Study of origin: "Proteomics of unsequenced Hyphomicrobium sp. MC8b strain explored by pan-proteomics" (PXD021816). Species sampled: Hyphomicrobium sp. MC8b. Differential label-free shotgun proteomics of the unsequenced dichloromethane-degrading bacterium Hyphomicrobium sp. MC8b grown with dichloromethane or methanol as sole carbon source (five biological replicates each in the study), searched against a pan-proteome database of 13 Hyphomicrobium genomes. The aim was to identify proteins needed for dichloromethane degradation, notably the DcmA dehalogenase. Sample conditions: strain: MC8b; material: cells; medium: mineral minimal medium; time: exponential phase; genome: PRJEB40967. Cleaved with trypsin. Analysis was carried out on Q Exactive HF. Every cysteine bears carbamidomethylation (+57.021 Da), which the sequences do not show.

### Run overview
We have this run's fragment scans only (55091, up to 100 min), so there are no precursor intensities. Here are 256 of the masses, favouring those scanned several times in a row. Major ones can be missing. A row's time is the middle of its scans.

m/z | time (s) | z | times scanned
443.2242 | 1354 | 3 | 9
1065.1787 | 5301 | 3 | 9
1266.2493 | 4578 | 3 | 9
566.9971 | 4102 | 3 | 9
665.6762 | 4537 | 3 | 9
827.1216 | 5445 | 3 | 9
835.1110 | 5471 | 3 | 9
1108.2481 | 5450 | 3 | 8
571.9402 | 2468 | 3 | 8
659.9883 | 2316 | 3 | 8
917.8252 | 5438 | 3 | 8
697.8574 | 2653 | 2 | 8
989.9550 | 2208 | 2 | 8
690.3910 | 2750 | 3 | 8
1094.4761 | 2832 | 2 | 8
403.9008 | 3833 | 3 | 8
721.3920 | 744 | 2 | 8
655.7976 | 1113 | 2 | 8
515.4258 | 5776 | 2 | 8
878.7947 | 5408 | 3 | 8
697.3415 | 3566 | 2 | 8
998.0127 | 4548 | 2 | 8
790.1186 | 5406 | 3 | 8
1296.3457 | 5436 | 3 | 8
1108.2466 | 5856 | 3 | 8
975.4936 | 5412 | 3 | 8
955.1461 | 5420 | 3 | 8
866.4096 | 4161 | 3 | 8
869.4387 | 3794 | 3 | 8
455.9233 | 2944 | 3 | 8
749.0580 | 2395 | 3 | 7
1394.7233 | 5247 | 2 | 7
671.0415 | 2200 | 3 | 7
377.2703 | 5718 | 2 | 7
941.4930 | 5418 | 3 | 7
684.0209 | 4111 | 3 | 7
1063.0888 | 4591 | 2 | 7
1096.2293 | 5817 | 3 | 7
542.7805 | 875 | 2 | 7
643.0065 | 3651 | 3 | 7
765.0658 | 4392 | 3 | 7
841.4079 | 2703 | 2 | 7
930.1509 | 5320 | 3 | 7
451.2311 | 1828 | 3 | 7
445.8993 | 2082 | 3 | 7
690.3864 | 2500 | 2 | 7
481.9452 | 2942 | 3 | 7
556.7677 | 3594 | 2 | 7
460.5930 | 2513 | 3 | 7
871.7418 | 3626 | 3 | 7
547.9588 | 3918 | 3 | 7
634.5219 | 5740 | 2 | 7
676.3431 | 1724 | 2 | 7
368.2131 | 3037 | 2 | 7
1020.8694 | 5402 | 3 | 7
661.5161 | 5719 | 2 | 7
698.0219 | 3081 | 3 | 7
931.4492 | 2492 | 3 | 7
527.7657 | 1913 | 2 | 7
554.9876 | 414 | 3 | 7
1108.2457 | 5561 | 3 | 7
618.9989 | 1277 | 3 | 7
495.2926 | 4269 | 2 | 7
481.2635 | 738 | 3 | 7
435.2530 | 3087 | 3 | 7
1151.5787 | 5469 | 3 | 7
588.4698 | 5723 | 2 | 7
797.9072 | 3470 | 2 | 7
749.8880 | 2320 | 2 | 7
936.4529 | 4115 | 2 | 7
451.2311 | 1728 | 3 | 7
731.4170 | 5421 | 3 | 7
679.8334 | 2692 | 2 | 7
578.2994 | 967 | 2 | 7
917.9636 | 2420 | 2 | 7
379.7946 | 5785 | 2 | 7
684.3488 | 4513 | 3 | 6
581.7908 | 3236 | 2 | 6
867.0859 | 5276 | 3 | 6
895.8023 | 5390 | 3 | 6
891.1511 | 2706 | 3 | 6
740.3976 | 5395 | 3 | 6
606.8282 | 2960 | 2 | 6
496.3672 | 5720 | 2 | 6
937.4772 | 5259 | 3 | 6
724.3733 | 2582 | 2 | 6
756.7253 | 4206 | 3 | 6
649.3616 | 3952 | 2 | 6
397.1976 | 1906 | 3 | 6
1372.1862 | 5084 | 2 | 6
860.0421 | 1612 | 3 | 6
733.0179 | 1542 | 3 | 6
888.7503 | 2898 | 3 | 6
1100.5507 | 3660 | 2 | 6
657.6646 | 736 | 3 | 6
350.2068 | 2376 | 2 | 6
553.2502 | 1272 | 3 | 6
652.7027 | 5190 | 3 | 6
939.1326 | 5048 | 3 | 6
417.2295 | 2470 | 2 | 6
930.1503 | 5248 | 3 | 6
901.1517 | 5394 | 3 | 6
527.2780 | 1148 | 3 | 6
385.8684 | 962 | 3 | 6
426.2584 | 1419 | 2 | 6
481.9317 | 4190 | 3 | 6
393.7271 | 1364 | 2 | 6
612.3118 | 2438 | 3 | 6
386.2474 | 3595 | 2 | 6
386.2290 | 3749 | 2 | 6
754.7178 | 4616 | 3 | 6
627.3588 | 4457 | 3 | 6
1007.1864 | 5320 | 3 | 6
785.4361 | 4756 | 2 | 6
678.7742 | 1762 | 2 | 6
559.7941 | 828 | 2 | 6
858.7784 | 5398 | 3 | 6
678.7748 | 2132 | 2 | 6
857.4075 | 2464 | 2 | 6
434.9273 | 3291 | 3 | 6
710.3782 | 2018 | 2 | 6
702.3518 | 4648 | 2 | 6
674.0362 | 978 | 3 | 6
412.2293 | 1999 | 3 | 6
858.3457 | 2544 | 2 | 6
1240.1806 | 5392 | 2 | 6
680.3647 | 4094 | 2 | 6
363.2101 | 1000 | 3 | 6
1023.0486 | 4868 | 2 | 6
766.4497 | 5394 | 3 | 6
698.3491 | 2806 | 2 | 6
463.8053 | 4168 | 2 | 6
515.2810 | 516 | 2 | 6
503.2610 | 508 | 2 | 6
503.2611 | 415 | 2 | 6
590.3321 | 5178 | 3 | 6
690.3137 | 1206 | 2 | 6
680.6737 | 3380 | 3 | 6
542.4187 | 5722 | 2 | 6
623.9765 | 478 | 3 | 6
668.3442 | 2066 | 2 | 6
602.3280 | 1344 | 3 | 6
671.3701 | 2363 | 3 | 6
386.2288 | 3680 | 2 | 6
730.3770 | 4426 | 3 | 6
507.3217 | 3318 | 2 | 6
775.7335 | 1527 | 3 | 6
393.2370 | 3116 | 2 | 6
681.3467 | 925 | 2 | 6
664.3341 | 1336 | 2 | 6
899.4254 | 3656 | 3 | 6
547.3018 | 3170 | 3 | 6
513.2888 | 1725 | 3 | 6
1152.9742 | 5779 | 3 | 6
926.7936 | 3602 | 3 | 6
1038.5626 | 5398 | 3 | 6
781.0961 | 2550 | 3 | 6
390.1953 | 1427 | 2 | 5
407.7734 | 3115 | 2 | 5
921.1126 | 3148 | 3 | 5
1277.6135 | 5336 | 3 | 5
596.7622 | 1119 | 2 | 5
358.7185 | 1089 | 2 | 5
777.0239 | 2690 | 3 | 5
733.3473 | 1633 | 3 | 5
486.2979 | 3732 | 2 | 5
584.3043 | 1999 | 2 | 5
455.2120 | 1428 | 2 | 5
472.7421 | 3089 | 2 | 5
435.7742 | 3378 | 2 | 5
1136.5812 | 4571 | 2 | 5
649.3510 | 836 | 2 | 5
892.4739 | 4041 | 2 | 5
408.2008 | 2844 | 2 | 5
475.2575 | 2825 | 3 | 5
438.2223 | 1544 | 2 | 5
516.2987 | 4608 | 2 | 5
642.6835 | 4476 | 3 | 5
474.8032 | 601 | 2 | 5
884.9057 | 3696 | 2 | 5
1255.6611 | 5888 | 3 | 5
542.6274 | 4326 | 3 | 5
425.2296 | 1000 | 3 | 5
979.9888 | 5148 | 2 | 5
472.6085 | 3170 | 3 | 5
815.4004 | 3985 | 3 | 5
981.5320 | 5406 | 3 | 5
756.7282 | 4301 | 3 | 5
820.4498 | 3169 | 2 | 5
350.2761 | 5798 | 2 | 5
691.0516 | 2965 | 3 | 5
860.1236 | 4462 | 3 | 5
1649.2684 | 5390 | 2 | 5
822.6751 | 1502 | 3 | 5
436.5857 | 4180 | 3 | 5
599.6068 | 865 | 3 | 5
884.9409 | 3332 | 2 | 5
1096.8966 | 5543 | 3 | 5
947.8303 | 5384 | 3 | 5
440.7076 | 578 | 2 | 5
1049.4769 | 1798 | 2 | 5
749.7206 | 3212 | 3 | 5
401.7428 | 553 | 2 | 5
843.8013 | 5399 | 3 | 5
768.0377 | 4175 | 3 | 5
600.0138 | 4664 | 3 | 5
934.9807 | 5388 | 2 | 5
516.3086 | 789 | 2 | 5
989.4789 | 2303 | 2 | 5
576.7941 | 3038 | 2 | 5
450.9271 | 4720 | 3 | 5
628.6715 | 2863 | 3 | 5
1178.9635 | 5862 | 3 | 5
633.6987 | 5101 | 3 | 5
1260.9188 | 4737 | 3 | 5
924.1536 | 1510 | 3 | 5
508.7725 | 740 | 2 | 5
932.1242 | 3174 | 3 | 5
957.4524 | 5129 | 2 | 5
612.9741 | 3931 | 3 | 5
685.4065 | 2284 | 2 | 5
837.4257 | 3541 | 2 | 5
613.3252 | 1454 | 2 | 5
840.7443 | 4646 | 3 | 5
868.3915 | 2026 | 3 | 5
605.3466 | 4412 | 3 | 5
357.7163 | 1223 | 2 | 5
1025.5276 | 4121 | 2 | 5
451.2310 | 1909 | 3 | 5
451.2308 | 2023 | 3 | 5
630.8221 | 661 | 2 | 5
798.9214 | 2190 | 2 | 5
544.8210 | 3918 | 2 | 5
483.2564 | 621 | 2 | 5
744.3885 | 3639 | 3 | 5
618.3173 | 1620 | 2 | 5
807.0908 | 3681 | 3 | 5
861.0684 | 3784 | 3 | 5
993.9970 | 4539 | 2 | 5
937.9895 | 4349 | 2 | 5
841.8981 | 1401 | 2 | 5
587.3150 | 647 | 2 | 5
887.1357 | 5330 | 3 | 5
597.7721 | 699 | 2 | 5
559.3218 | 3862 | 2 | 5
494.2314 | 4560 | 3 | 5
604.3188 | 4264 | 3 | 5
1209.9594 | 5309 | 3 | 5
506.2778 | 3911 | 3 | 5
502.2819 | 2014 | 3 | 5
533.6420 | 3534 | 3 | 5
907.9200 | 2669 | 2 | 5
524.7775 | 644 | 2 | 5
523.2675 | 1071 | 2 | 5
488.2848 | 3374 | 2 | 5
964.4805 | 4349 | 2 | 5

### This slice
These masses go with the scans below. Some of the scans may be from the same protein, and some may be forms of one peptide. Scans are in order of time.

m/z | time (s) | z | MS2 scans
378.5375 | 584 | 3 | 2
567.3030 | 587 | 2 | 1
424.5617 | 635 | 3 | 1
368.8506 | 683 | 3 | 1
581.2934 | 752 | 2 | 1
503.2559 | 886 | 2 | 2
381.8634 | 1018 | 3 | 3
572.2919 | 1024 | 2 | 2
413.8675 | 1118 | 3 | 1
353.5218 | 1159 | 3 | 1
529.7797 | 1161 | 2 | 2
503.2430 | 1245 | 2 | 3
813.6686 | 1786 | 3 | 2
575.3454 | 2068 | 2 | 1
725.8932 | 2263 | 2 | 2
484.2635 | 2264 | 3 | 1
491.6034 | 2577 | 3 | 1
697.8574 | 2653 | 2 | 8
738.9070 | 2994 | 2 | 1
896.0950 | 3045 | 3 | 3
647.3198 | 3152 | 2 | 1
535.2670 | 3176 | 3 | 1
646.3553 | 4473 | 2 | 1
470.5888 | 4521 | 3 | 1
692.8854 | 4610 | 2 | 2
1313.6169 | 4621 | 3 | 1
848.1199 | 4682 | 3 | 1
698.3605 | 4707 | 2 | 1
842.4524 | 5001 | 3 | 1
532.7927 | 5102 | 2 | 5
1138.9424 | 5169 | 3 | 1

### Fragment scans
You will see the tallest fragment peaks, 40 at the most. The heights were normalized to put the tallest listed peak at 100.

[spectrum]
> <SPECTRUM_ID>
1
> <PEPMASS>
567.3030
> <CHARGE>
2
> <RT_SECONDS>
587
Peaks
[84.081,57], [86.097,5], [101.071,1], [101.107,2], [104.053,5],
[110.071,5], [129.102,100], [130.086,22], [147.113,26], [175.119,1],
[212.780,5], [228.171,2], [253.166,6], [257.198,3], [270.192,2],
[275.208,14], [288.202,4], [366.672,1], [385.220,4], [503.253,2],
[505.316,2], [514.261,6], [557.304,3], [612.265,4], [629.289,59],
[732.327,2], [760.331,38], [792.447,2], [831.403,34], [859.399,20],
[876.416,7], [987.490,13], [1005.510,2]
What it could be: {"LRDEDMVKK": "confident, 99%"}
Source protein: Large ribosomal subunit protein bL17 (rplQ, A0A1I7NCM3, Hyphomicrobium facile)
Fragment ions: 129.102 = y1-H2O, 629.289 = b5, 84.081 = imm(K-NH3), 760.331 = b6, 831.403 = a7, 147.113 = y1, 130.086 = y1-NH3, 859.399 = b7, 275.208 = y2, 987.490 = b8, 253.166 = y4^2+, 514.261 = b4, 104.053 = imm(M), 86.097 = imm(L/I), 385.220 = b3, 612.265 = b5-NH3, 257.198 = y2-H2O, 228.171 = int. VK, 101.107 = imm(K), 270.192 = b2, 505.316 = y4

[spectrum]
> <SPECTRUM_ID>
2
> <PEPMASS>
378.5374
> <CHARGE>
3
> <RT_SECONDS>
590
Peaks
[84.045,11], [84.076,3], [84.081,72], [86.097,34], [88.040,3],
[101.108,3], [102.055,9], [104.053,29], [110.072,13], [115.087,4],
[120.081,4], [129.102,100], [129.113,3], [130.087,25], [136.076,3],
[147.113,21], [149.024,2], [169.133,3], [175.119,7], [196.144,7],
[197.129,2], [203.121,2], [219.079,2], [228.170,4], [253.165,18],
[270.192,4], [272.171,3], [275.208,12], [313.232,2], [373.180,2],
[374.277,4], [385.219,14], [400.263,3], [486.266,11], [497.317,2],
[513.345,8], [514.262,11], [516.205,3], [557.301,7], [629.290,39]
The same neutral mass as scan 1, in a different charge state and at about the same time. The peaks in common include scan 1's b2, b3, b4, b5, y1, y2 and y4^2+.
What it could be: {"LRDEDMVKK": "confident, 99%"}
Source protein: Large ribosomal subunit protein bL17 (rplQ, A0A1I7NCM3, Hyphomicrobium facile)
Fragment ions: 129.102 = y1-H2O, 84.081 = imm(K-NH3), 629.290 = b5, 86.097 = imm(L/I), 104.053 = imm(M), 130.087 = y1-NH3, 147.113 = y1, 253.165 = y4^2+, 385.219 = b3, 275.208 = y2, 84.045 = imm(E-H2O), 486.266 = a4, 514.262 = b4, 102.055 = imm(E), 270.192 = b2, 228.170 = int. VK, 374.277 = y3, 88.040 = imm(D), 129.113 = imm(R), 516.205 = int. RDED, 101.108 = imm(K)

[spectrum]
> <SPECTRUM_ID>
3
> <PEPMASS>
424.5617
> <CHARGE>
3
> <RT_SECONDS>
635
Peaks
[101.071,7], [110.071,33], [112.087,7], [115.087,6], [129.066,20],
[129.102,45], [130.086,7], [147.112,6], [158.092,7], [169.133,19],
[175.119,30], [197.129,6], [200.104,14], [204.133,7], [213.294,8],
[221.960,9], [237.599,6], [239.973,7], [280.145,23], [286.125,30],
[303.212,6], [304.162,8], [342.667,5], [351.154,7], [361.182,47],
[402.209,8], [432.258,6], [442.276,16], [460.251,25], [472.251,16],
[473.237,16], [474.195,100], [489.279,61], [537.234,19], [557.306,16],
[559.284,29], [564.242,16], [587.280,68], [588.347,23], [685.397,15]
What it could be: {"SDRDIPVGERK": "confident, 99%"}
Source protein: CTP synthase (pyrG, N0B6W3, Hyphomicrobium denitrificans)
Fragment ions: 474.195 = b4, 587.280 = b5, 489.279 = y4, 129.102 = y1-H2O, 559.284 = a5, 588.347 = y5, 472.251 = y4-NH3, 685.397 = y6, 130.086 = y1-NH3, 112.087 = imm(R-NH3), 237.599 = b4^2+, 303.212 = y2, 432.258 = y3, 147.112 = y1, 342.667 = b6^2+

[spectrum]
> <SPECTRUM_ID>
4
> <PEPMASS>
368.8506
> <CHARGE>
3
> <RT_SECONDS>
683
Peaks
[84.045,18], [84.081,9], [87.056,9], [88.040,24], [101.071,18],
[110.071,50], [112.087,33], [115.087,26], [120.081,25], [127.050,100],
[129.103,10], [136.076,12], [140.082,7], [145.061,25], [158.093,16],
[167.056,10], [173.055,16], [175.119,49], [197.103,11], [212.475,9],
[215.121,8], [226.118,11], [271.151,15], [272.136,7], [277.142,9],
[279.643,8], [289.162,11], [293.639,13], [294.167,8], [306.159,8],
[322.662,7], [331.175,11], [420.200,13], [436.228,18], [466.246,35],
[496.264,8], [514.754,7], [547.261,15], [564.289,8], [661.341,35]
What it could be: {"HRYEVNMR": "confident, 99%"}
Source protein: CTP synthase (pyrG, N0B6W3, Hyphomicrobium denitrificans)
Fragment ions: 110.071 = imm(H), 175.119 = y1, 112.087 = imm(R-NH3), 84.045 = imm(E-H2O), 158.093 = y1-NH3, 420.200 = y3, 293.639 = b4^2+, 136.076 = imm(Y), 87.056 = imm(N), 277.142 = b2-NH3, 306.159 = y2, 294.167 = b2

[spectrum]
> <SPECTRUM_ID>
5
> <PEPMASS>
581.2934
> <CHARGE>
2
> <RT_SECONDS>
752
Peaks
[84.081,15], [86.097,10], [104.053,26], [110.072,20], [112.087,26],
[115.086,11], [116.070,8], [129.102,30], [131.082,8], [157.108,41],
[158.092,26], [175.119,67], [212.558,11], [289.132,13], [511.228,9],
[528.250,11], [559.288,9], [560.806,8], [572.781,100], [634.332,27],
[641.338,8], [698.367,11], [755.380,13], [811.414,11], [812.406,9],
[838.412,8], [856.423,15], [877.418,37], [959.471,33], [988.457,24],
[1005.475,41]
What it could be: {"RQGGELGGTMR": "confident, 99%"}
Source protein: CTP synthase (pyrG, N0B6W3, Hyphomicrobium denitrificans)
Fragment ions: 572.781 = p-NH3^2+, 175.119 = y1, 1005.475 = y10, 157.108 = y1-H2O, 877.418 = y9, 634.332 = y6, 112.087 = imm(R-NH3), 104.053 = imm(M), 158.092 = y1-NH3, 988.457 = y10-NH3, 856.423 = b9, 755.380 = b8, 289.132 = y2-NH3, 528.250 = b5, 698.367 = b7, 86.097 = imm(L/I), 511.228 = b5-NH3, 838.412 = b9-H2O, 641.338 = b6

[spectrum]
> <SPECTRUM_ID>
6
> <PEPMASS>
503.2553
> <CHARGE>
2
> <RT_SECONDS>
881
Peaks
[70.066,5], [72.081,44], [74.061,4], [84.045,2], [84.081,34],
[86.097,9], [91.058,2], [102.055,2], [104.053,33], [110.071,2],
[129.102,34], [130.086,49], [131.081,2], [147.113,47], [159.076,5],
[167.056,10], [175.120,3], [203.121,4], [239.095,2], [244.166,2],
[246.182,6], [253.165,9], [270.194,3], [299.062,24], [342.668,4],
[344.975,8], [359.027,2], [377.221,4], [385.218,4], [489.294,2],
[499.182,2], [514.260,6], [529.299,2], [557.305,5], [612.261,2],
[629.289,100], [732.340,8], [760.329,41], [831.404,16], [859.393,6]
Compared with scan 2, the neutral mass is about 128.09 Da lighter. The peaks in common include scan 2's b2, b3, b4, b5 and y1. Moved by the same mass: scan 2's y3 to 246.182 (y2 here).
What it could be: {"LRDEDMVK": "confident, 99%"}
Source protein: Large ribosomal subunit protein bL17 (rplQ, A0A1I7NCM3, Hyphomicrobium facile)
Fragment ions: 629.289 = b5, 130.086 = y1-NH3, 147.113 = y1, 72.081 = imm(V), 760.329 = b6, 129.102 = y1-H2O, 84.081 = imm(K-NH3), 104.053 = imm(M), 831.404 = a7, 86.097 = imm(L/I), 253.165 = b2-NH3, 246.182 = y2, 859.393 = b7, 514.260 = b4, 385.218 = b3, 377.221 = y3, 270.194 = b2, 102.055 = imm(E), 84.045 = imm(E-H2O), 612.261 = b5-NH3

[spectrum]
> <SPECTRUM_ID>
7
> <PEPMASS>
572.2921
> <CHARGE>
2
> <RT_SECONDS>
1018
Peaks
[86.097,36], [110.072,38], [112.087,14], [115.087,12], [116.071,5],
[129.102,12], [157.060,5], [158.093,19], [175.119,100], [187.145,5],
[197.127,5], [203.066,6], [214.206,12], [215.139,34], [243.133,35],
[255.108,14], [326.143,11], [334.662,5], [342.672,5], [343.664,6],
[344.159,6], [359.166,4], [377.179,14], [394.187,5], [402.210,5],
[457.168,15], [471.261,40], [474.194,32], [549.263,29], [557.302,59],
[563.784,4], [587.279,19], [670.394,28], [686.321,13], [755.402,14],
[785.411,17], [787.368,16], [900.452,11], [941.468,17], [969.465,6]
Relative to scan 3, the neutral mass is about 128.09 Da lighter. Recurring here: that scan's b4, b5 and b6^2+. Shifted by that mass: scan 3's y2 to 175.119 (y1 here), y6 to 557.302 (y5 here).
What it could be: {"SDRDIPVGER": "confident, 99%"}
Source protein: CTP synthase (pyrG, N0B6W3, Hyphomicrobium denitrificans)
Fragment ions: 175.119 = y1, 557.302 = y5, 471.261 = y8^2+, 86.097 = imm(L/I), 474.194 = b4, 670.394 = y6, 158.093 = y1-NH3, 587.279 = b5, 941.468 = a9, 785.411 = y7, 457.168 = b4-NH3, 112.087 = imm(R-NH3), 203.066 = b2, 344.159 = y3-NH3, 969.465 = b9, 197.127 = int. PV, 342.672 = b6^2+, 359.166 = b3, 563.784 = p-NH3^2+

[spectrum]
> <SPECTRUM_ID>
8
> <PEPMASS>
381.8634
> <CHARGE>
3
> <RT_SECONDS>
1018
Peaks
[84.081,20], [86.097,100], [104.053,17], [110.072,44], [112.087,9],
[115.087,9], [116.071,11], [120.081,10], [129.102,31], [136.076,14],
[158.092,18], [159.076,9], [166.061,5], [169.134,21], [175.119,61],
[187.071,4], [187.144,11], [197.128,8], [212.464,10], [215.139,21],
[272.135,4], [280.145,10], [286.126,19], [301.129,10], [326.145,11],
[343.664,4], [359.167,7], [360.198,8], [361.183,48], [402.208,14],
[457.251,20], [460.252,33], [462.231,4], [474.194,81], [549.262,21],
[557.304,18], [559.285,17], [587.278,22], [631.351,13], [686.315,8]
Same neutral mass as scan 7, in a different charge state and at about the same time. Recurring here: that scan's b3, b4, b5, y1 and y5.
What it could be: {"SDRDIPVGER": "confident, 99%"}
Source protein: CTP synthase (pyrG, N0B6W3, Hyphomicrobium denitrificans)
Fragment ions: 86.097 = imm(L/I), 474.194 = b4, 175.119 = y1, 361.183 = y3, 460.252 = y4, 587.278 = b5, 169.134 = int. PV-CO, 158.092 = y1-NH3, 557.304 = y5, 559.285 = a5, 112.087 = imm(R-NH3), 159.076 = int. GE-CO, 197.128 = int. PV, 359.167 = b3, 272.135 = int. DR, 187.071 = int. GE

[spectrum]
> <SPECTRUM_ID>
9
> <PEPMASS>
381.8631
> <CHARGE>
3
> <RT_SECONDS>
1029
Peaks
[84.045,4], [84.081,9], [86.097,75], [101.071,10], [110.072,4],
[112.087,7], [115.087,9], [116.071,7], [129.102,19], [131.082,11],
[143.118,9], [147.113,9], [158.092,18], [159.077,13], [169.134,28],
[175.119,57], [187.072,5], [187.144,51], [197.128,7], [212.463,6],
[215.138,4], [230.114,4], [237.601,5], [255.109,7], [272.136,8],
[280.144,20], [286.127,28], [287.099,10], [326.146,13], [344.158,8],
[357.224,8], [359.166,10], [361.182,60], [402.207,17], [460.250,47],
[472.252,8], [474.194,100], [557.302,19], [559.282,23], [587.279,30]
The same precursor as scan 8 and at about the same time. The peaks in common include that scan's b3, b4, b5, y1, y3, y4 and y5.
What it could be: {"SDRDIPVGER": "confident, 99%"}
Source protein: CTP synthase (pyrG, N0B6W3, Hyphomicrobium denitrificans)
Fragment ions: 474.194 = b4, 86.097 = imm(L/I), 361.182 = y3, 175.119 = y1, 460.250 = y4, 587.279 = b5, 169.134 = int. PV-CO, 559.282 = a5, 557.302 = y5, 158.092 = y1-NH3, 159.077 = int. GE-CO, 359.166 = b3, 344.158 = y3-NH3, 272.136 = int. DR, 112.087 = imm(R-NH3), 197.128 = int. PV, 187.072 = int. GE, 237.601 = b4^2+, 84.045 = imm(E-H2O)

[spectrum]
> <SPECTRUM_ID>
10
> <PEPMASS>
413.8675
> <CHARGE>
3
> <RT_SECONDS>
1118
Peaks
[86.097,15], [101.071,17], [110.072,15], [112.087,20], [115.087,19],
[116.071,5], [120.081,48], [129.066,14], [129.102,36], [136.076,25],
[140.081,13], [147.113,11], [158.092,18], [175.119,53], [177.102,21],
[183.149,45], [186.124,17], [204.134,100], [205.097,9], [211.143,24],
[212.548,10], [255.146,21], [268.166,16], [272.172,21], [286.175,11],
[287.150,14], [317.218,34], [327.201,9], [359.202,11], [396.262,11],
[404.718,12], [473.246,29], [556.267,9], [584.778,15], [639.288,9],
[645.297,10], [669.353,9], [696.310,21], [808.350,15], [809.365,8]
What it could be: {"AGFRYGDNSPR": "confident, 99%"}
Source protein: Large ribosomal subunit protein bL17 (rplQ, A0A1I7NCM3, Hyphomicrobium facile)
Fragment ions: 175.119 = y1, 120.081 = imm(F), 473.246 = y4, 136.076 = imm(Y), 272.172 = y2, 255.146 = y2-NH3, 112.087 = imm(R-NH3), 158.092 = y1-NH3, 101.071 = a2, 808.350 = y7, 584.778 = y10^2+, 129.066 = b2, 359.202 = y3, 645.297 = y6, 556.267 = y9^2+

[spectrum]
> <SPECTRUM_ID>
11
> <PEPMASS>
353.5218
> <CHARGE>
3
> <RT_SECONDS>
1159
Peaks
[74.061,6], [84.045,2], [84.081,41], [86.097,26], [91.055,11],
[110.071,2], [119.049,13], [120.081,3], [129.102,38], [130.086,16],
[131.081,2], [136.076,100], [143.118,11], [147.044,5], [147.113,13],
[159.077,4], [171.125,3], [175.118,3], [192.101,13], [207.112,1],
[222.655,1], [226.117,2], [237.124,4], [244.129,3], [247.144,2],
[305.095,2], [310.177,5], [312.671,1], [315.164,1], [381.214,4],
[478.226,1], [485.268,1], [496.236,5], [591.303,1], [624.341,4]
What it could be: {"YTGLKDAYK": "confident, 99%"}
Source protein: CTP synthase (pyrG, N0B6W3, Hyphomicrobium denitrificans)
Fragment ions: 136.076 = imm(Y), 84.081 = imm(K-NH3), 129.102 = y1-H2O, 86.097 = imm(L/I), 130.086 = y1-NH3, 147.113 = y1, 74.061 = y1^2+, 496.236 = y4, 310.177 = y2, 624.341 = y5, 237.124 = a2, 381.214 = y3, 159.077 = int. TG, 244.129 = int. KD, 131.081 = int. TG-CO, 312.671 = y5^2+, 478.226 = y4-H2O, 315.164 = int. KDA

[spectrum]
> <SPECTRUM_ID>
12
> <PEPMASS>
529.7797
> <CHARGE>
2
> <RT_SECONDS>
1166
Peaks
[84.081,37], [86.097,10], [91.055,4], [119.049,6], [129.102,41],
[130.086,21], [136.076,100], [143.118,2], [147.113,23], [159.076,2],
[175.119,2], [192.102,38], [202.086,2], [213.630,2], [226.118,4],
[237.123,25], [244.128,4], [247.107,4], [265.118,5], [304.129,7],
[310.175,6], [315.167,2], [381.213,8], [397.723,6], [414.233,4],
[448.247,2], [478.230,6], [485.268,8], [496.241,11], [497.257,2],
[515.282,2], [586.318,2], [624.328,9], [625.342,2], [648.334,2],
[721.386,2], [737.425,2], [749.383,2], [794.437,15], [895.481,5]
Same neutral mass as scan 11, in a different charge state and at about the same time. Shared peaks include that scan's y1, y2, y3, y4 and y5.
What it could be: {"YTGLKDAYK": "confident, 99%"}
Source protein: CTP synthase (pyrG, N0B6W3, Hyphomicrobium denitrificans)
Fragment ions: 136.076 = imm(Y), 129.102 = y1-H2O, 84.081 = imm(K-NH3), 237.123 = a2, 147.113 = y1, 130.086 = y1-NH3, 794.437 = y7, 496.241 = y4, 86.097 = imm(L/I), 624.328 = y5, 381.213 = y3, 304.129 = b3-H2O, 397.723 = y7^2+, 478.230 = y4-H2O, 310.175 = y2, 895.481 = y8, 265.118 = b2, 414.233 = int. GLKD, 247.107 = b2-H2O, 244.128 = int. KD, 448.247 = y8^2+, 315.167 = int. KDA, 721.386 = a7, 737.425 = y6, 749.383 = b7, 159.076 = int. TG

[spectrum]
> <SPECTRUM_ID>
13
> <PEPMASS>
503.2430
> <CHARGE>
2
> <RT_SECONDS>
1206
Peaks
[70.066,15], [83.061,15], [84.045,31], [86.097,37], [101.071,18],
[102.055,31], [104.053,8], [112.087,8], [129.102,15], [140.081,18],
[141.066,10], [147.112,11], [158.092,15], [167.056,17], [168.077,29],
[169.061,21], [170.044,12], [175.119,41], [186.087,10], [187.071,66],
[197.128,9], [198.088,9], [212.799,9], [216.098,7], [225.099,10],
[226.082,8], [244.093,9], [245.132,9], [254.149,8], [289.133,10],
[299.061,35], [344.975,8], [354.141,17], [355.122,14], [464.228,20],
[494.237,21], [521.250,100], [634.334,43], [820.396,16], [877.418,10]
Relative to scan 5, the neutral mass is about 156.10 Da lighter. Shared peaks include scan 5's y1, y6 and y9.
What it could be: {"QGGELGGTMR": "confident, 99%"}
Source protein: CTP synthase (pyrG, N0B6W3, Hyphomicrobium denitrificans)
Fragment ions: 521.250 = y5, 187.071 = int. GE, 634.334 = y6, 175.119 = y1, 86.097 = imm(L/I), 84.045 = imm(E-H2O), 102.055 = imm(E), 168.077 = b2-H2O, 169.061 = b2-NH3, 494.237 = p-H2O^2+, 464.228 = y4, 101.071 = a1, 354.141 = b4-H2O, 820.396 = y8, 158.092 = a2, 355.122 = b4-NH3, 289.133 = y2-NH3, 877.418 = y9, 186.087 = b2, 225.099 = b3-H2O, 244.093 = int. GGE, 198.088 = int. GGT-H2O, 104.053 = imm(M), 226.082 = b3-NH3, 112.087 = imm(R-NH3), 216.098 = int. GGT

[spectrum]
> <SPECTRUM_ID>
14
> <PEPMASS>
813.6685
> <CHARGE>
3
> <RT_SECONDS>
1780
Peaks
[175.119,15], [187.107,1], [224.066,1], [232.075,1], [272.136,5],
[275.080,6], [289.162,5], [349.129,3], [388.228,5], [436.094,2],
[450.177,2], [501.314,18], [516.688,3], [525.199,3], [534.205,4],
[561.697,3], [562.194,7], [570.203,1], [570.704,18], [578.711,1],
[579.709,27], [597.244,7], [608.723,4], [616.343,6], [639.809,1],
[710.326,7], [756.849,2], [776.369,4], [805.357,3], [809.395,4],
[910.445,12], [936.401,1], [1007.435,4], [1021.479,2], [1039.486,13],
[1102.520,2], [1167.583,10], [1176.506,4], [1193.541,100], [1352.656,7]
What it could be: unassigned
Several fragments fit a peptide of similar m/z: NCGQKETVIFCDR (2+, m/z 813.87): 175.119 = y1, 275.080 = b2, 450.177 = y3, 597.244 = y4, 710.326 = y5, 809.395 = y6, 910.445 = y7, 1039.486 = y8, 1167.583 = y9, 1352.656 = y11

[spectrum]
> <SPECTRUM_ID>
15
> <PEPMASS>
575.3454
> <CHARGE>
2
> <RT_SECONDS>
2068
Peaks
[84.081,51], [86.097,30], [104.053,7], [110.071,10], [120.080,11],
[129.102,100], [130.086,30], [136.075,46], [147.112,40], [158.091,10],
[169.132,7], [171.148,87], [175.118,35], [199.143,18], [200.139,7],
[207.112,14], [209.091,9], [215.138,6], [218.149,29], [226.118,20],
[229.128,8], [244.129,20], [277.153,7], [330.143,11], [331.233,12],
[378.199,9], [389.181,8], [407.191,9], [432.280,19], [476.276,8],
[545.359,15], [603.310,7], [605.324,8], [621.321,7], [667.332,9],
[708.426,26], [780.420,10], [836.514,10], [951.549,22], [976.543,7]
What it could be: {"VVDKYITLAK": "confident, 99%"}
Source protein: Large ribosomal subunit protein bL17 (rplQ, A0A1I7NCM3, Hyphomicrobium facile)
Fragment ions: 129.102 = y1-H2O, 171.148 = a2, 84.081 = imm(K-NH3), 136.075 = imm(Y), 147.112 = y1, 130.086 = y1-NH3, 86.097 = imm(L/I), 218.149 = y2, 708.426 = y6, 951.549 = y8, 244.129 = int. DK, 432.280 = y4, 199.143 = b2, 545.359 = y5, 331.233 = y3, 836.514 = y7, 407.191 = int. DKY, 378.199 = int. YIT, 476.276 = y8^2+, 605.324 = b5, 200.139 = y2-H2O, 277.153 = int. YI, 215.138 = int. IT

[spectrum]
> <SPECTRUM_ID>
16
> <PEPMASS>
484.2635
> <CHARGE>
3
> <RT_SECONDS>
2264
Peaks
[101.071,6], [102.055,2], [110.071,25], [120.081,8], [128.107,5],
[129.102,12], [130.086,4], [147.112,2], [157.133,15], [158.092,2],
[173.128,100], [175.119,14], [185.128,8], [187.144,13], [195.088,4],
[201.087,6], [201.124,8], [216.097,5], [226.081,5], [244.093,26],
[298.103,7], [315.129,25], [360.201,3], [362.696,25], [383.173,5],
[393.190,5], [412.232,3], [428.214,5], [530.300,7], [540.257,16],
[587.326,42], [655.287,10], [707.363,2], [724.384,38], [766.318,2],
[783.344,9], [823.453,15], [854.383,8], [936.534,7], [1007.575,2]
What it could be: {"SLNEALVHGGIANR": "leaning, 65%", "SLNEALVHGGLANR": "doubtful, 30%"}
I/L variants: identical fragment masses.
Source protein: CTP synthase (pyrG, N0B6W3, Hyphomicrobium denitrificans)
Fragment ions for the leading candidate: 173.128 = a2, 587.326 = y6, 724.384 = y7, 244.093 = int. NE, 315.129 = int. NEA, 110.071 = imm(H), 362.696 = y7^2+, 823.453 = y8, 157.133 = int. AL-CO, 175.119 = y1, 201.124 = b2, 185.128 = int. AL, 936.534 = y9, 530.300 = y5, 201.087 = int. EA, 216.097 = int. NE-CO, 428.214 = int. LNEA, 226.081 = int. NE-H2O, 195.088 = int. HG, 412.232 = y8^2+, 360.201 = y3, 158.092 = y1-NH3, 707.363 = y7-NH3, 1007.575 = y10, 102.055 = imm(E)

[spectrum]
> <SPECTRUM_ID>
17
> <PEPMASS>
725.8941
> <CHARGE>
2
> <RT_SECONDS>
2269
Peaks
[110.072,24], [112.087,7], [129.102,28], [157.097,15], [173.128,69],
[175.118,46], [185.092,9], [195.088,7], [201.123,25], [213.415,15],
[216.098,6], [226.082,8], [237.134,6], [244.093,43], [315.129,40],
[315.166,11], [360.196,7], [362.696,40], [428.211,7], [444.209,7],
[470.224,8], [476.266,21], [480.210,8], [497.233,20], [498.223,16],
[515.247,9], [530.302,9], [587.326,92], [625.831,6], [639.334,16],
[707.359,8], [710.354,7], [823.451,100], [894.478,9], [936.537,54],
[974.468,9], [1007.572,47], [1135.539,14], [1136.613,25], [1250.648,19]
What it could be: {"SLNEALVHGGIANR": "leaning, 65%", "SLNEALVHGGLANR": "doubtful, 30%"}
I/L variants: identical fragment masses.
Source protein: CTP synthase (pyrG, N0B6W3, Hyphomicrobium denitrificans)
Fragment ions for the leading candidate: 823.451 = y8, 587.326 = y6, 173.128 = a2, 936.537 = y9, 1007.572 = y10, 175.118 = y1, 244.093 = int. NE, 315.129 = int. NEA, 362.696 = y7^2+, 1136.613 = y11, 201.123 = b2, 110.072 = imm(H), 497.233 = b5-H2O, 1250.648 = y12, 498.223 = b5-NH3, 315.166 = b3, 515.247 = b5, 530.302 = y5, 707.359 = y7-NH3, 226.082 = int. NE-H2O, 195.088 = int. HG, 360.196 = y3, 444.209 = b4, 112.087 = imm(R-NH3), 428.211 = int. LNEA, 625.831 = y12^2+, 237.134 = int. VH, 216.098 = int. NE-CO

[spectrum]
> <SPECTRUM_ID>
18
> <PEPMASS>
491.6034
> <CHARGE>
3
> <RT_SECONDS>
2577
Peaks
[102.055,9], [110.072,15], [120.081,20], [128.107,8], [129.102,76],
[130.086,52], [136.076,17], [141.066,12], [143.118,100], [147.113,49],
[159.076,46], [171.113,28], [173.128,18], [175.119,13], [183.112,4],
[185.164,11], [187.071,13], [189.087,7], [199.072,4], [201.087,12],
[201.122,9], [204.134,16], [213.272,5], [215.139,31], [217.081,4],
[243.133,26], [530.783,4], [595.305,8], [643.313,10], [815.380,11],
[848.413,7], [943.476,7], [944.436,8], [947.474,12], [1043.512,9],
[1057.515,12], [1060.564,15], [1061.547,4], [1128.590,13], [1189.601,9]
What it could be: {"AVIELVDRDESVK": "confident, 99%"}
Source protein: a variant or close relative of Large ribosomal subunit protein bL17 (rplQ, A0A1I7NCM3, Hyphomicrobium facile)
Fragment ions: 143.118 = a2, 129.102 = y1-H2O, 130.086 = y1-NH3, 147.113 = y1, 171.113 = b2, 1060.564 = y9, 947.474 = y8, 102.055 = imm(E), 1189.601 = y10, 595.305 = y10^2+, 848.413 = y7, 530.783 = y9^2+

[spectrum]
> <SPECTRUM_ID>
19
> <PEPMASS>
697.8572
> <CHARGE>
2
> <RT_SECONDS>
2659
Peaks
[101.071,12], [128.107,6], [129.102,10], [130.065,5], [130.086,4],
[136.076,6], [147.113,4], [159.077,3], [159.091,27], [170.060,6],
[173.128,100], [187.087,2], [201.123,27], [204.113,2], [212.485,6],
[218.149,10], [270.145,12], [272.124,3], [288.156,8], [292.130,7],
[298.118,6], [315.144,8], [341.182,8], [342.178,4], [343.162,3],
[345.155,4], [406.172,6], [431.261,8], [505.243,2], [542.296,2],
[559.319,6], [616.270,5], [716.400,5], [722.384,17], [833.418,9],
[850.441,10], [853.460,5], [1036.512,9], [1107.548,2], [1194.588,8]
What it could be: not identified

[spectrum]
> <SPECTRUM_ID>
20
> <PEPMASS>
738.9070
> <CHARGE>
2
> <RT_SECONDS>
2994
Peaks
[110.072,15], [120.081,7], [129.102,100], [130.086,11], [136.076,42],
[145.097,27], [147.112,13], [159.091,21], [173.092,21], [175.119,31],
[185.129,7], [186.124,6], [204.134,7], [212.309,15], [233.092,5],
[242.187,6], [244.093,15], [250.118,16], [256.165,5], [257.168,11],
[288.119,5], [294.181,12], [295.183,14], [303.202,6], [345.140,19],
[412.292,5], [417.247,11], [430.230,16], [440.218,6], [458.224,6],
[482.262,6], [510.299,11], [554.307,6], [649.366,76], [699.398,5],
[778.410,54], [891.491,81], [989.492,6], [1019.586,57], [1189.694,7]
What it could be: unidentified

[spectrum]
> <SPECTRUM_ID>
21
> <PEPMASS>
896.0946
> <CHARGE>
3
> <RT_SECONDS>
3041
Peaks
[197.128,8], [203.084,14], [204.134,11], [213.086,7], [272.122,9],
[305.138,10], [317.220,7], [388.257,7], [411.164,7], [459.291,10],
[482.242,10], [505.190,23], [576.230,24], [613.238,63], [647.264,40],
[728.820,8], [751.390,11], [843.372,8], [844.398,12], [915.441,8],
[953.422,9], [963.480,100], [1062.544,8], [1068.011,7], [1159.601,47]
What it could be: none found

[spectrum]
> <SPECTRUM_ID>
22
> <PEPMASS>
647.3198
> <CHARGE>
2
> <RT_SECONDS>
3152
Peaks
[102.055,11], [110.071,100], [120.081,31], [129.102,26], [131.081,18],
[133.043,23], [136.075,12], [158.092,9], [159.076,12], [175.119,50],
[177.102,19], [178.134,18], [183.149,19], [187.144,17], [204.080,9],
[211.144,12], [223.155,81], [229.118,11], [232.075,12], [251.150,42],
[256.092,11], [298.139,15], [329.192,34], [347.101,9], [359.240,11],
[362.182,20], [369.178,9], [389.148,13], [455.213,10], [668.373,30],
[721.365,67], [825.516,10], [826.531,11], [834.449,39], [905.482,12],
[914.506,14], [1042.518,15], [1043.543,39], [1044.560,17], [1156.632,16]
What it could be: {"LDCAIGTSGLMR": "fairly confident, 90%"}
Source protein: Putative acyl-CoA dehydrogenase (SAMN04488557_3702, A0A1I7NV29, Hyphomicrobium facile)
Fragment ions: 721.365 = y7, 175.119 = y1, 834.449 = y8, 133.043 = imm(C(cam)), 389.148 = b3, 905.482 = y9, 229.118 = b2, 347.101 = int. DCA, 158.092 = y1-NH3

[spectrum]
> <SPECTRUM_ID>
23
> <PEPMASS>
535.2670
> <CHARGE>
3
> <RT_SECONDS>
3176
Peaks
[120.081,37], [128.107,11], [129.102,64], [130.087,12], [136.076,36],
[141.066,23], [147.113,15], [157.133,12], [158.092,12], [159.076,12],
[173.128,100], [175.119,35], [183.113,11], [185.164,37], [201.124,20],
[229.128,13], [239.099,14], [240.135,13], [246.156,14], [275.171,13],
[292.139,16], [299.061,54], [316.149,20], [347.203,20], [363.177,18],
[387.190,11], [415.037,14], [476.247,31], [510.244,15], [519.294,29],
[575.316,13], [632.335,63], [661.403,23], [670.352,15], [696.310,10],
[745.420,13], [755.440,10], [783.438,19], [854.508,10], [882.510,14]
What it could be: {"ADPGHAFYLGVETAR": "confident, 99%"}
Source protein: Dihydropteroate synthase-related protein (SAMN04488557_2998, A0A1I7NRA1, Hyphomicrobium facile)
Fragment ions: 632.335 = y6, 120.081 = imm(F), 136.076 = imm(Y), 175.119 = y1, 476.247 = y4, 347.203 = y3, 363.177 = int. PGHA, 292.139 = int. PGH, 510.244 = int. PGHAF, 246.156 = y2, 575.316 = y5, 745.420 = y7, 229.128 = y2-NH3, 158.092 = y1-NH3, 159.076 = a2, 387.190 = int. GVET, 696.310 = b7

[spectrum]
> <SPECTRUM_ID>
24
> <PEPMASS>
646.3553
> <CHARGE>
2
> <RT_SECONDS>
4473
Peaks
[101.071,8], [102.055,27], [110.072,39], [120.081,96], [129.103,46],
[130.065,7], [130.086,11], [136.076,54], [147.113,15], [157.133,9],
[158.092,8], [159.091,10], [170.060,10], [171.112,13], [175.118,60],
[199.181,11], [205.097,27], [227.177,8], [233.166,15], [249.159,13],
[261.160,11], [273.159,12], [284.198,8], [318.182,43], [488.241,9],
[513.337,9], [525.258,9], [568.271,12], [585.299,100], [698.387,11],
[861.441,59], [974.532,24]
What it could be: {"FGLIYLPPSER": "confident, 99%"}
Source protein: 3'(2'),5'-bisphosphate nucleotidase CysQ (cysQ, A0A1I7NJ92, Hyphomicrobium facile)
Fragment ions: 585.299 = y5, 120.081 = imm(F), 175.118 = y1, 861.441 = y7, 136.076 = imm(Y), 318.182 = b3, 205.097 = b2, 102.055 = imm(E), 974.532 = y8, 171.112 = int. GL, 568.271 = y5-NH3, 698.387 = y6, 199.181 = int. LI-CO, 488.241 = y4, 284.198 = int. GLI, 227.177 = int. LI, 158.092 = y1-NH3

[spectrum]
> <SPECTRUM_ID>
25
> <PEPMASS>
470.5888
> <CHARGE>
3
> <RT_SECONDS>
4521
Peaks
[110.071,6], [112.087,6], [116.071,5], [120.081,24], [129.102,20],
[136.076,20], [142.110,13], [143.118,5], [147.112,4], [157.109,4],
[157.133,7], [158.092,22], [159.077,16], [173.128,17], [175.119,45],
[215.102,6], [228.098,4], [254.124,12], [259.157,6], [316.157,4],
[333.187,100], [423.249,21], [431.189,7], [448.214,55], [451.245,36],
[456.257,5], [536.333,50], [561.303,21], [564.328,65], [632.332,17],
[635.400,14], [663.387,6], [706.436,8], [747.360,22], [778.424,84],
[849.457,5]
What it could be: {"RFFLVDALDGTR": "confident, 99%"}
Source protein: 3'(2'),5'-bisphosphate nucleotidase CysQ (cysQ, A0A1I7NJ92, Hyphomicrobium facile)
Fragment ions: 333.187 = y3, 778.424 = b6, 564.328 = b4, 448.214 = y4, 536.333 = a4, 175.119 = y1, 451.245 = b3, 120.081 = imm(F), 747.360 = y7, 158.092 = y1-NH3, 423.249 = a3, 561.303 = y5, 632.332 = y6, 159.077 = int. GT, 431.189 = y4-NH3, 112.087 = imm(R-NH3), 215.102 = int. VD, 849.457 = b7, 316.157 = y3-NH3, 157.109 = y1-H2O

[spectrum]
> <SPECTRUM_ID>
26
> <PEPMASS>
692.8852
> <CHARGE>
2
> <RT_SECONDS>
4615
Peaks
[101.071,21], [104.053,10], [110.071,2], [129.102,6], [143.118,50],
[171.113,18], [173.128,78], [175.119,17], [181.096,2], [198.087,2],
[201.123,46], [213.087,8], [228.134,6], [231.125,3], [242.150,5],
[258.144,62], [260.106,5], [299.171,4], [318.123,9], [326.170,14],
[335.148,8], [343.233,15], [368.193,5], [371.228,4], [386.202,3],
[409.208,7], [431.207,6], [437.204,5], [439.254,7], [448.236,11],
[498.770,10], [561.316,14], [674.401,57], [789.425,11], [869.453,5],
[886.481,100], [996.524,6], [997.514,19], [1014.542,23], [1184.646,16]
What it could be: {"SIGIQPDILLCR": "confident, 99%"}
Source protein: CTP synthase (pyrG, N0B6W3, Hyphomicrobium denitrificans)
Fragment ions: 886.481 = y7, 173.128 = a2, 258.144 = b3, 674.401 = y5, 143.118 = int. IG-CO, 201.123 = b2, 1014.542 = y8, 101.071 = imm(Q), 997.514 = y8-NH3, 171.113 = int. IG, 175.119 = y1, 1184.646 = y10, 343.233 = a4, 326.170 = int. PDI, 561.316 = y4, 789.425 = y6, 448.236 = y3, 498.770 = y8-H2O^2+, 318.123 = y2-NH3, 213.087 = int. PD, 335.148 = y2, 439.254 = int. PDIL, 996.524 = y8-H2O, 431.207 = y3-NH3, 869.453 = y7-NH3, 242.150 = int. IQ, 299.171 = int. GIQ, 371.228 = b4

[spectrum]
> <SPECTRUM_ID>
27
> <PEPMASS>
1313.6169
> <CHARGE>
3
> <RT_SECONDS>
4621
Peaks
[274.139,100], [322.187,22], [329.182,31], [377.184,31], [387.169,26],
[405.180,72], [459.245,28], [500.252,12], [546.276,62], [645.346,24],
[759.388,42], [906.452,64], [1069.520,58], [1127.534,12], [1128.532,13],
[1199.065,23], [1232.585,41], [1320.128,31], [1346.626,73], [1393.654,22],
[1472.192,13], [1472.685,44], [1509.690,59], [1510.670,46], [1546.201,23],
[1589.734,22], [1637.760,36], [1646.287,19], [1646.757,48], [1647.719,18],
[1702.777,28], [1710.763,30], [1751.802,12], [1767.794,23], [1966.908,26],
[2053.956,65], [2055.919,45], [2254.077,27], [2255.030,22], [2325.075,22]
What it could be: no peptide assigned

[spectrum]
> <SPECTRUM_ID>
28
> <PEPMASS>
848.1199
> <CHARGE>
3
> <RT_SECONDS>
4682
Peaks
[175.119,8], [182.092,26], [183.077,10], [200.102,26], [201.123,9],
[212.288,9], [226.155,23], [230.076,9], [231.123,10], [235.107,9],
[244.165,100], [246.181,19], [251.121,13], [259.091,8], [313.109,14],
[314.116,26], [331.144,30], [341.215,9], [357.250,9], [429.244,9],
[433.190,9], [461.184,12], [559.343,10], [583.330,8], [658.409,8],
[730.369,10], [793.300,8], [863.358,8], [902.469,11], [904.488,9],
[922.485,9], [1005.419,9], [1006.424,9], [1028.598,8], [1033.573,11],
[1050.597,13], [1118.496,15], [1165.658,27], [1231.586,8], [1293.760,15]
What it could be: {"QAMFSNMAAALIKHEQIVTTLPK": "fairly confident, 90%"}
Source protein: Large ribosomal subunit protein bL17 (rplQ, A0A1I7NCM3, Hyphomicrobium facile)
Fragment ions: 244.165 = y2, 331.144 = b3, 1165.658 = y10, 200.102 = b2, 314.116 = b3-NH3, 182.092 = b2-H2O, 226.155 = y2-H2O, 1118.496 = b11-H2O, 1293.760 = y11, 461.184 = b4-NH3, 559.343 = y5, 183.077 = b2-NH3, 235.107 = int. FS, 341.215 = int. QIV, 201.123 = int. VT, 1006.424 = b10-NH3, 357.250 = y3, 1005.419 = b10-H2O, 1231.586 = b12-H2O, 1028.598 = y9, 863.358 = b8-H2O, 583.330 = y10^2+, 793.300 = b7-NH3, 658.409 = y6

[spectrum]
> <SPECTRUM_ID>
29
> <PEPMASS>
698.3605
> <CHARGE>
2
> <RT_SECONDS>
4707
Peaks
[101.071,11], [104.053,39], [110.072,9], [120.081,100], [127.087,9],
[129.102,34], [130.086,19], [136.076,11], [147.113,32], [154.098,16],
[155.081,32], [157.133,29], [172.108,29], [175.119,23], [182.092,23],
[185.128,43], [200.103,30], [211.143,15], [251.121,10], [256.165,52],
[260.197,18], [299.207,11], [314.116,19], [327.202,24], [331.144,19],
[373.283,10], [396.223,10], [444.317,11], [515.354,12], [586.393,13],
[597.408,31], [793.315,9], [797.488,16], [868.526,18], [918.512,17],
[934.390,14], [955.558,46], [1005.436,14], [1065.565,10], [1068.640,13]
What it could be: {"QAMFSNMAAALIK": "confident, 99%"}
Source protein: Large ribosomal subunit protein bL17 (rplQ, A0A1I7NCM3, Hyphomicrobium facile)
Fragment ions: 120.081 = imm(F), 256.165 = int. AAL, 185.128 = int. AL, 104.053 = imm(M), 129.102 = y1-H2O, 147.113 = y1, 200.103 = b2, 172.108 = a2, 157.133 = int. AL-CO, 327.202 = int. AAAL, 182.092 = b2-H2O, 130.086 = y1-NH3, 331.144 = b3, 314.116 = b3-NH3, 260.197 = y2, 918.512 = y9, 1005.436 = b10-H2O, 934.390 = b9-H2O, 586.393 = y6, 515.354 = y5, 444.317 = y4, 101.071 = a1, 373.283 = y3

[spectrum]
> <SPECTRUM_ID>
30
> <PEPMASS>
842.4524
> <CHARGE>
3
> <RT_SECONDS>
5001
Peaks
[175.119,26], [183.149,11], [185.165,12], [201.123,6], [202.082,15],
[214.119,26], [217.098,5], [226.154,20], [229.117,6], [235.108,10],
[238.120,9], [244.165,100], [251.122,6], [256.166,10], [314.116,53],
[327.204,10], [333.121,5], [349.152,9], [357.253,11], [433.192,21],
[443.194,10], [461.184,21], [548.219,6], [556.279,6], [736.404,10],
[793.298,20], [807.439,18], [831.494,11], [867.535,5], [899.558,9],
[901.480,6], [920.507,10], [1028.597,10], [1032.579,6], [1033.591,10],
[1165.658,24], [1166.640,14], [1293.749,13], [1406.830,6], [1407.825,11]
Relative to scan 28, the neutral mass is about 17.00 Da lighter. Recurring here: scan 28's y2, y3, y9, y10 and y11.
What it could be: {"(pyro)-QAMFSNMAAALIKHEQIVTTLPK": "fairly confident, 90%"}
Source protein: Large ribosomal subunit protein bL17 (rplQ, A0A1I7NCM3, Hyphomicrobium facile)
Fragment ions: 244.165 = y2, 314.116 = b3, 214.119 = int. AAA, 1165.658 = y10, 433.192 = a4, 461.184 = b4, 226.154 = y2-H2O, 793.298 = b7, 202.082 = int. SN, 1293.749 = y11, 357.253 = y3, 831.494 = y15^2+, 327.204 = int. AAAL, 235.108 = int. FS, 256.166 = int. AAL, 1028.597 = y9, 899.558 = y8, 349.152 = int. FSN, 548.219 = b5, 1406.830 = y12, 201.123 = int. VT, 217.098 = int. FS-H2O, 333.121 = int. SNM

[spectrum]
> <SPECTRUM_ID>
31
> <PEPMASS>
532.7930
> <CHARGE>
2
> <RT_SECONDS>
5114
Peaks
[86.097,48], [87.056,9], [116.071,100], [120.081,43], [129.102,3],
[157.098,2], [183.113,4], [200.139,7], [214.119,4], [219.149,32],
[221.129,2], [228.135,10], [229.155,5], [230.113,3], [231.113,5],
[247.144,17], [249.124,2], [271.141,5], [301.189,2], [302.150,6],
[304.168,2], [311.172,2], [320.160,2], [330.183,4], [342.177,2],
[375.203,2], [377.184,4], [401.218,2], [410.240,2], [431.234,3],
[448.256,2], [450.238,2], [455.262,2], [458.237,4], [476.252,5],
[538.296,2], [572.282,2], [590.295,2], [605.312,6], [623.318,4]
What it could be: {"FVFTAGVNLP": "tentative, 50%"}
Source protein: Uncharacterized protein (SAMN04488557_2152, A0A1I7NH00, Hyphomicrobium facile), if the peptide is right
Fragment ions: 116.071 = y1, 86.097 = imm(L/I), 120.081 = imm(F), 219.149 = a2, 247.144 = b2, 228.135 = int. NL, 87.056 = imm(N), 200.139 = int. NL-CO, 302.150 = int. FTA-H2O, 605.312 = b6-H2O, 271.141 = int. GVN, 231.113 = int. FT-H2O, 229.155 = y2, 214.119 = int. VN, 623.318 = b6, 377.184 = int. FTAG, 129.102 = int. GV-CO, 230.113 = int. TAG, 342.177 = int. AGVN, 157.098 = int. GV, 249.124 = int. FT, 320.160 = int. FTA, 221.129 = int. FT-CO

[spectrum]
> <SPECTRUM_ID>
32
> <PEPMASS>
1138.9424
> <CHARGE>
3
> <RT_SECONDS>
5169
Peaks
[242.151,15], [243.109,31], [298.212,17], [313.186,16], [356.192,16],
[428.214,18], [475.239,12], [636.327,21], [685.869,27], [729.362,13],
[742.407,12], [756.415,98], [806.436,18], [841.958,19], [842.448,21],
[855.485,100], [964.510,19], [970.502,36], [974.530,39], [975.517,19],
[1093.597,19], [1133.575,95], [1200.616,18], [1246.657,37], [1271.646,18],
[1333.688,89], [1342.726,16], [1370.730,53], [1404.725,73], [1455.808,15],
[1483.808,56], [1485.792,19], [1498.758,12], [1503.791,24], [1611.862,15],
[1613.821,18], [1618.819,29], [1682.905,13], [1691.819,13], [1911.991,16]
What it could be: {"IALFCNVRPEAVIQALDVASIYDVPLAYHR picked at isotope +1": "confident, 99%"}
Source protein: CTP synthase (pyrG, N0B6W3, Hyphomicrobium denitrificans)
Fragment ions: 855.485 = y7, 756.415 = y6, 1133.575 = y9, 1333.688 = y11, 1404.725 = y12, 1483.808 = b13, 1370.730 = b12, 974.530 = b8, 1246.657 = y10, 970.502 = y8, 1618.819 = y14, 685.869 = b12^2+, 1503.791 = y13, 636.327 = b11^2+, 1485.792 = y13-H2O, 841.958 = b15^2+, 1271.646 = b11, 806.436 = b14^2+, 428.214 = int. QALD, 1200.616 = b10, 298.212 = b3, 313.186 = int. IQA, 1342.726 = a12, 242.151 = int. IQ, 1455.808 = a13, 1611.862 = b14, 1682.905 = b15, 742.407 = b13^2+, 475.239 = y3

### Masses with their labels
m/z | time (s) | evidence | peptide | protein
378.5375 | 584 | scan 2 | LRDEDMVKK | rplQ
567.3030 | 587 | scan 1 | LRDEDMVKK | rplQ
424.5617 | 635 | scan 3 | SDRDIPVGERK | pyrG
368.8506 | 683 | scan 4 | HRYEVNMR | pyrG
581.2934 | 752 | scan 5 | RQGGELGGTMR | pyrG
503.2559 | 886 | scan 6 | LRDEDMVK | rplQ
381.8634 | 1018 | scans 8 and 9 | SDRDIPVGER | pyrG
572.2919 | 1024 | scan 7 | SDRDIPVGER | pyrG
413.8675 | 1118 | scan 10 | AGFRYGDNSPR | rplQ
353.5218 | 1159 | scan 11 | YTGLKDAYK | pyrG
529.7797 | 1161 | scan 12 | YTGLKDAYK | pyrG
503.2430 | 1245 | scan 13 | QGGELGGTMR | pyrG
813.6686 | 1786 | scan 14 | no label | -
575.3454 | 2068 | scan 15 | VVDKYITLAK | rplQ
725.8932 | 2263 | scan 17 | SLNEALVHGGIANR (I or L uncertain) | pyrG
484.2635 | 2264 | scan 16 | SLNEALVHGGIANR (I or L uncertain) | pyrG
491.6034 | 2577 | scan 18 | AVIELVDRDESVK | a variant or close relative of rplQ
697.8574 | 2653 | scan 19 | no label | -
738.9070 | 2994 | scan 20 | no label | -
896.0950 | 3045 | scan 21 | no label | -
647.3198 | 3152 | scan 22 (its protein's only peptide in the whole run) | LDCAIGTSGLMR | Putative acyl-CoA dehydrogenase (A0A1I7NV29) (rests on one peptide)
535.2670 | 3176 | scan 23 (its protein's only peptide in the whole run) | ADPGHAFYLGVETAR | Dihydropteroate synthase-related protein (A0A1I7NRA1) (rests on one peptide)
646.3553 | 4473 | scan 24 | FGLIYLPPSER | cysQ
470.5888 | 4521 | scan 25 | RFFLVDALDGTR | cysQ
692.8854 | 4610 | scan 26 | SIGIQPDILLCR | pyrG
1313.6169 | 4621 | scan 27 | no label | -
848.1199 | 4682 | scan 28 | QAMFSNMAAALIKHEQIVTTLPK | rplQ
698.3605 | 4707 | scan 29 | QAMFSNMAAALIK | rplQ
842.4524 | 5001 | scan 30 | (pyro)-QAMFSNMAAALIKHEQIVTTLPK | rplQ
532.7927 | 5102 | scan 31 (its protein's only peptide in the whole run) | FVFTAGVNLP (uncertain) | Uncharacterized protein (A0A1I7NH00), if the peptide is right (rests on one peptide)
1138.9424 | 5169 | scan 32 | IALFCNVRPEAVIQALDVASIYDVPLAYHR picked at isotope +1 | pyrG

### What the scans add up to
- Scans 1, 2, 6, 10, 15, 18, 28, 29 and 30: 7 peptides of Large ribosomal subunit protein bL17 (rplQ, A0A1I7NCM3, Hyphomicrobium facile) or of its close relatives.
- Scans 3, 4, 5, 7, 8, 9, 11, 12, 13, 16, 17, 26 and 32: 9 peptides of CTP synthase (pyrG, N0B6W3, Hyphomicrobium denitrificans). These scans cover residues 199-221, 223-252, 298-320, 429-439 and 468-475 of its 542 residues.
- Scans 24 and 25: 2 peptides of 3'(2'),5'-bisphosphate nucleotidase CysQ (cysQ, A0A1I7NJ92, Hyphomicrobium facile). These scans cover residues 87-98 and 121-131 of its 284 residues.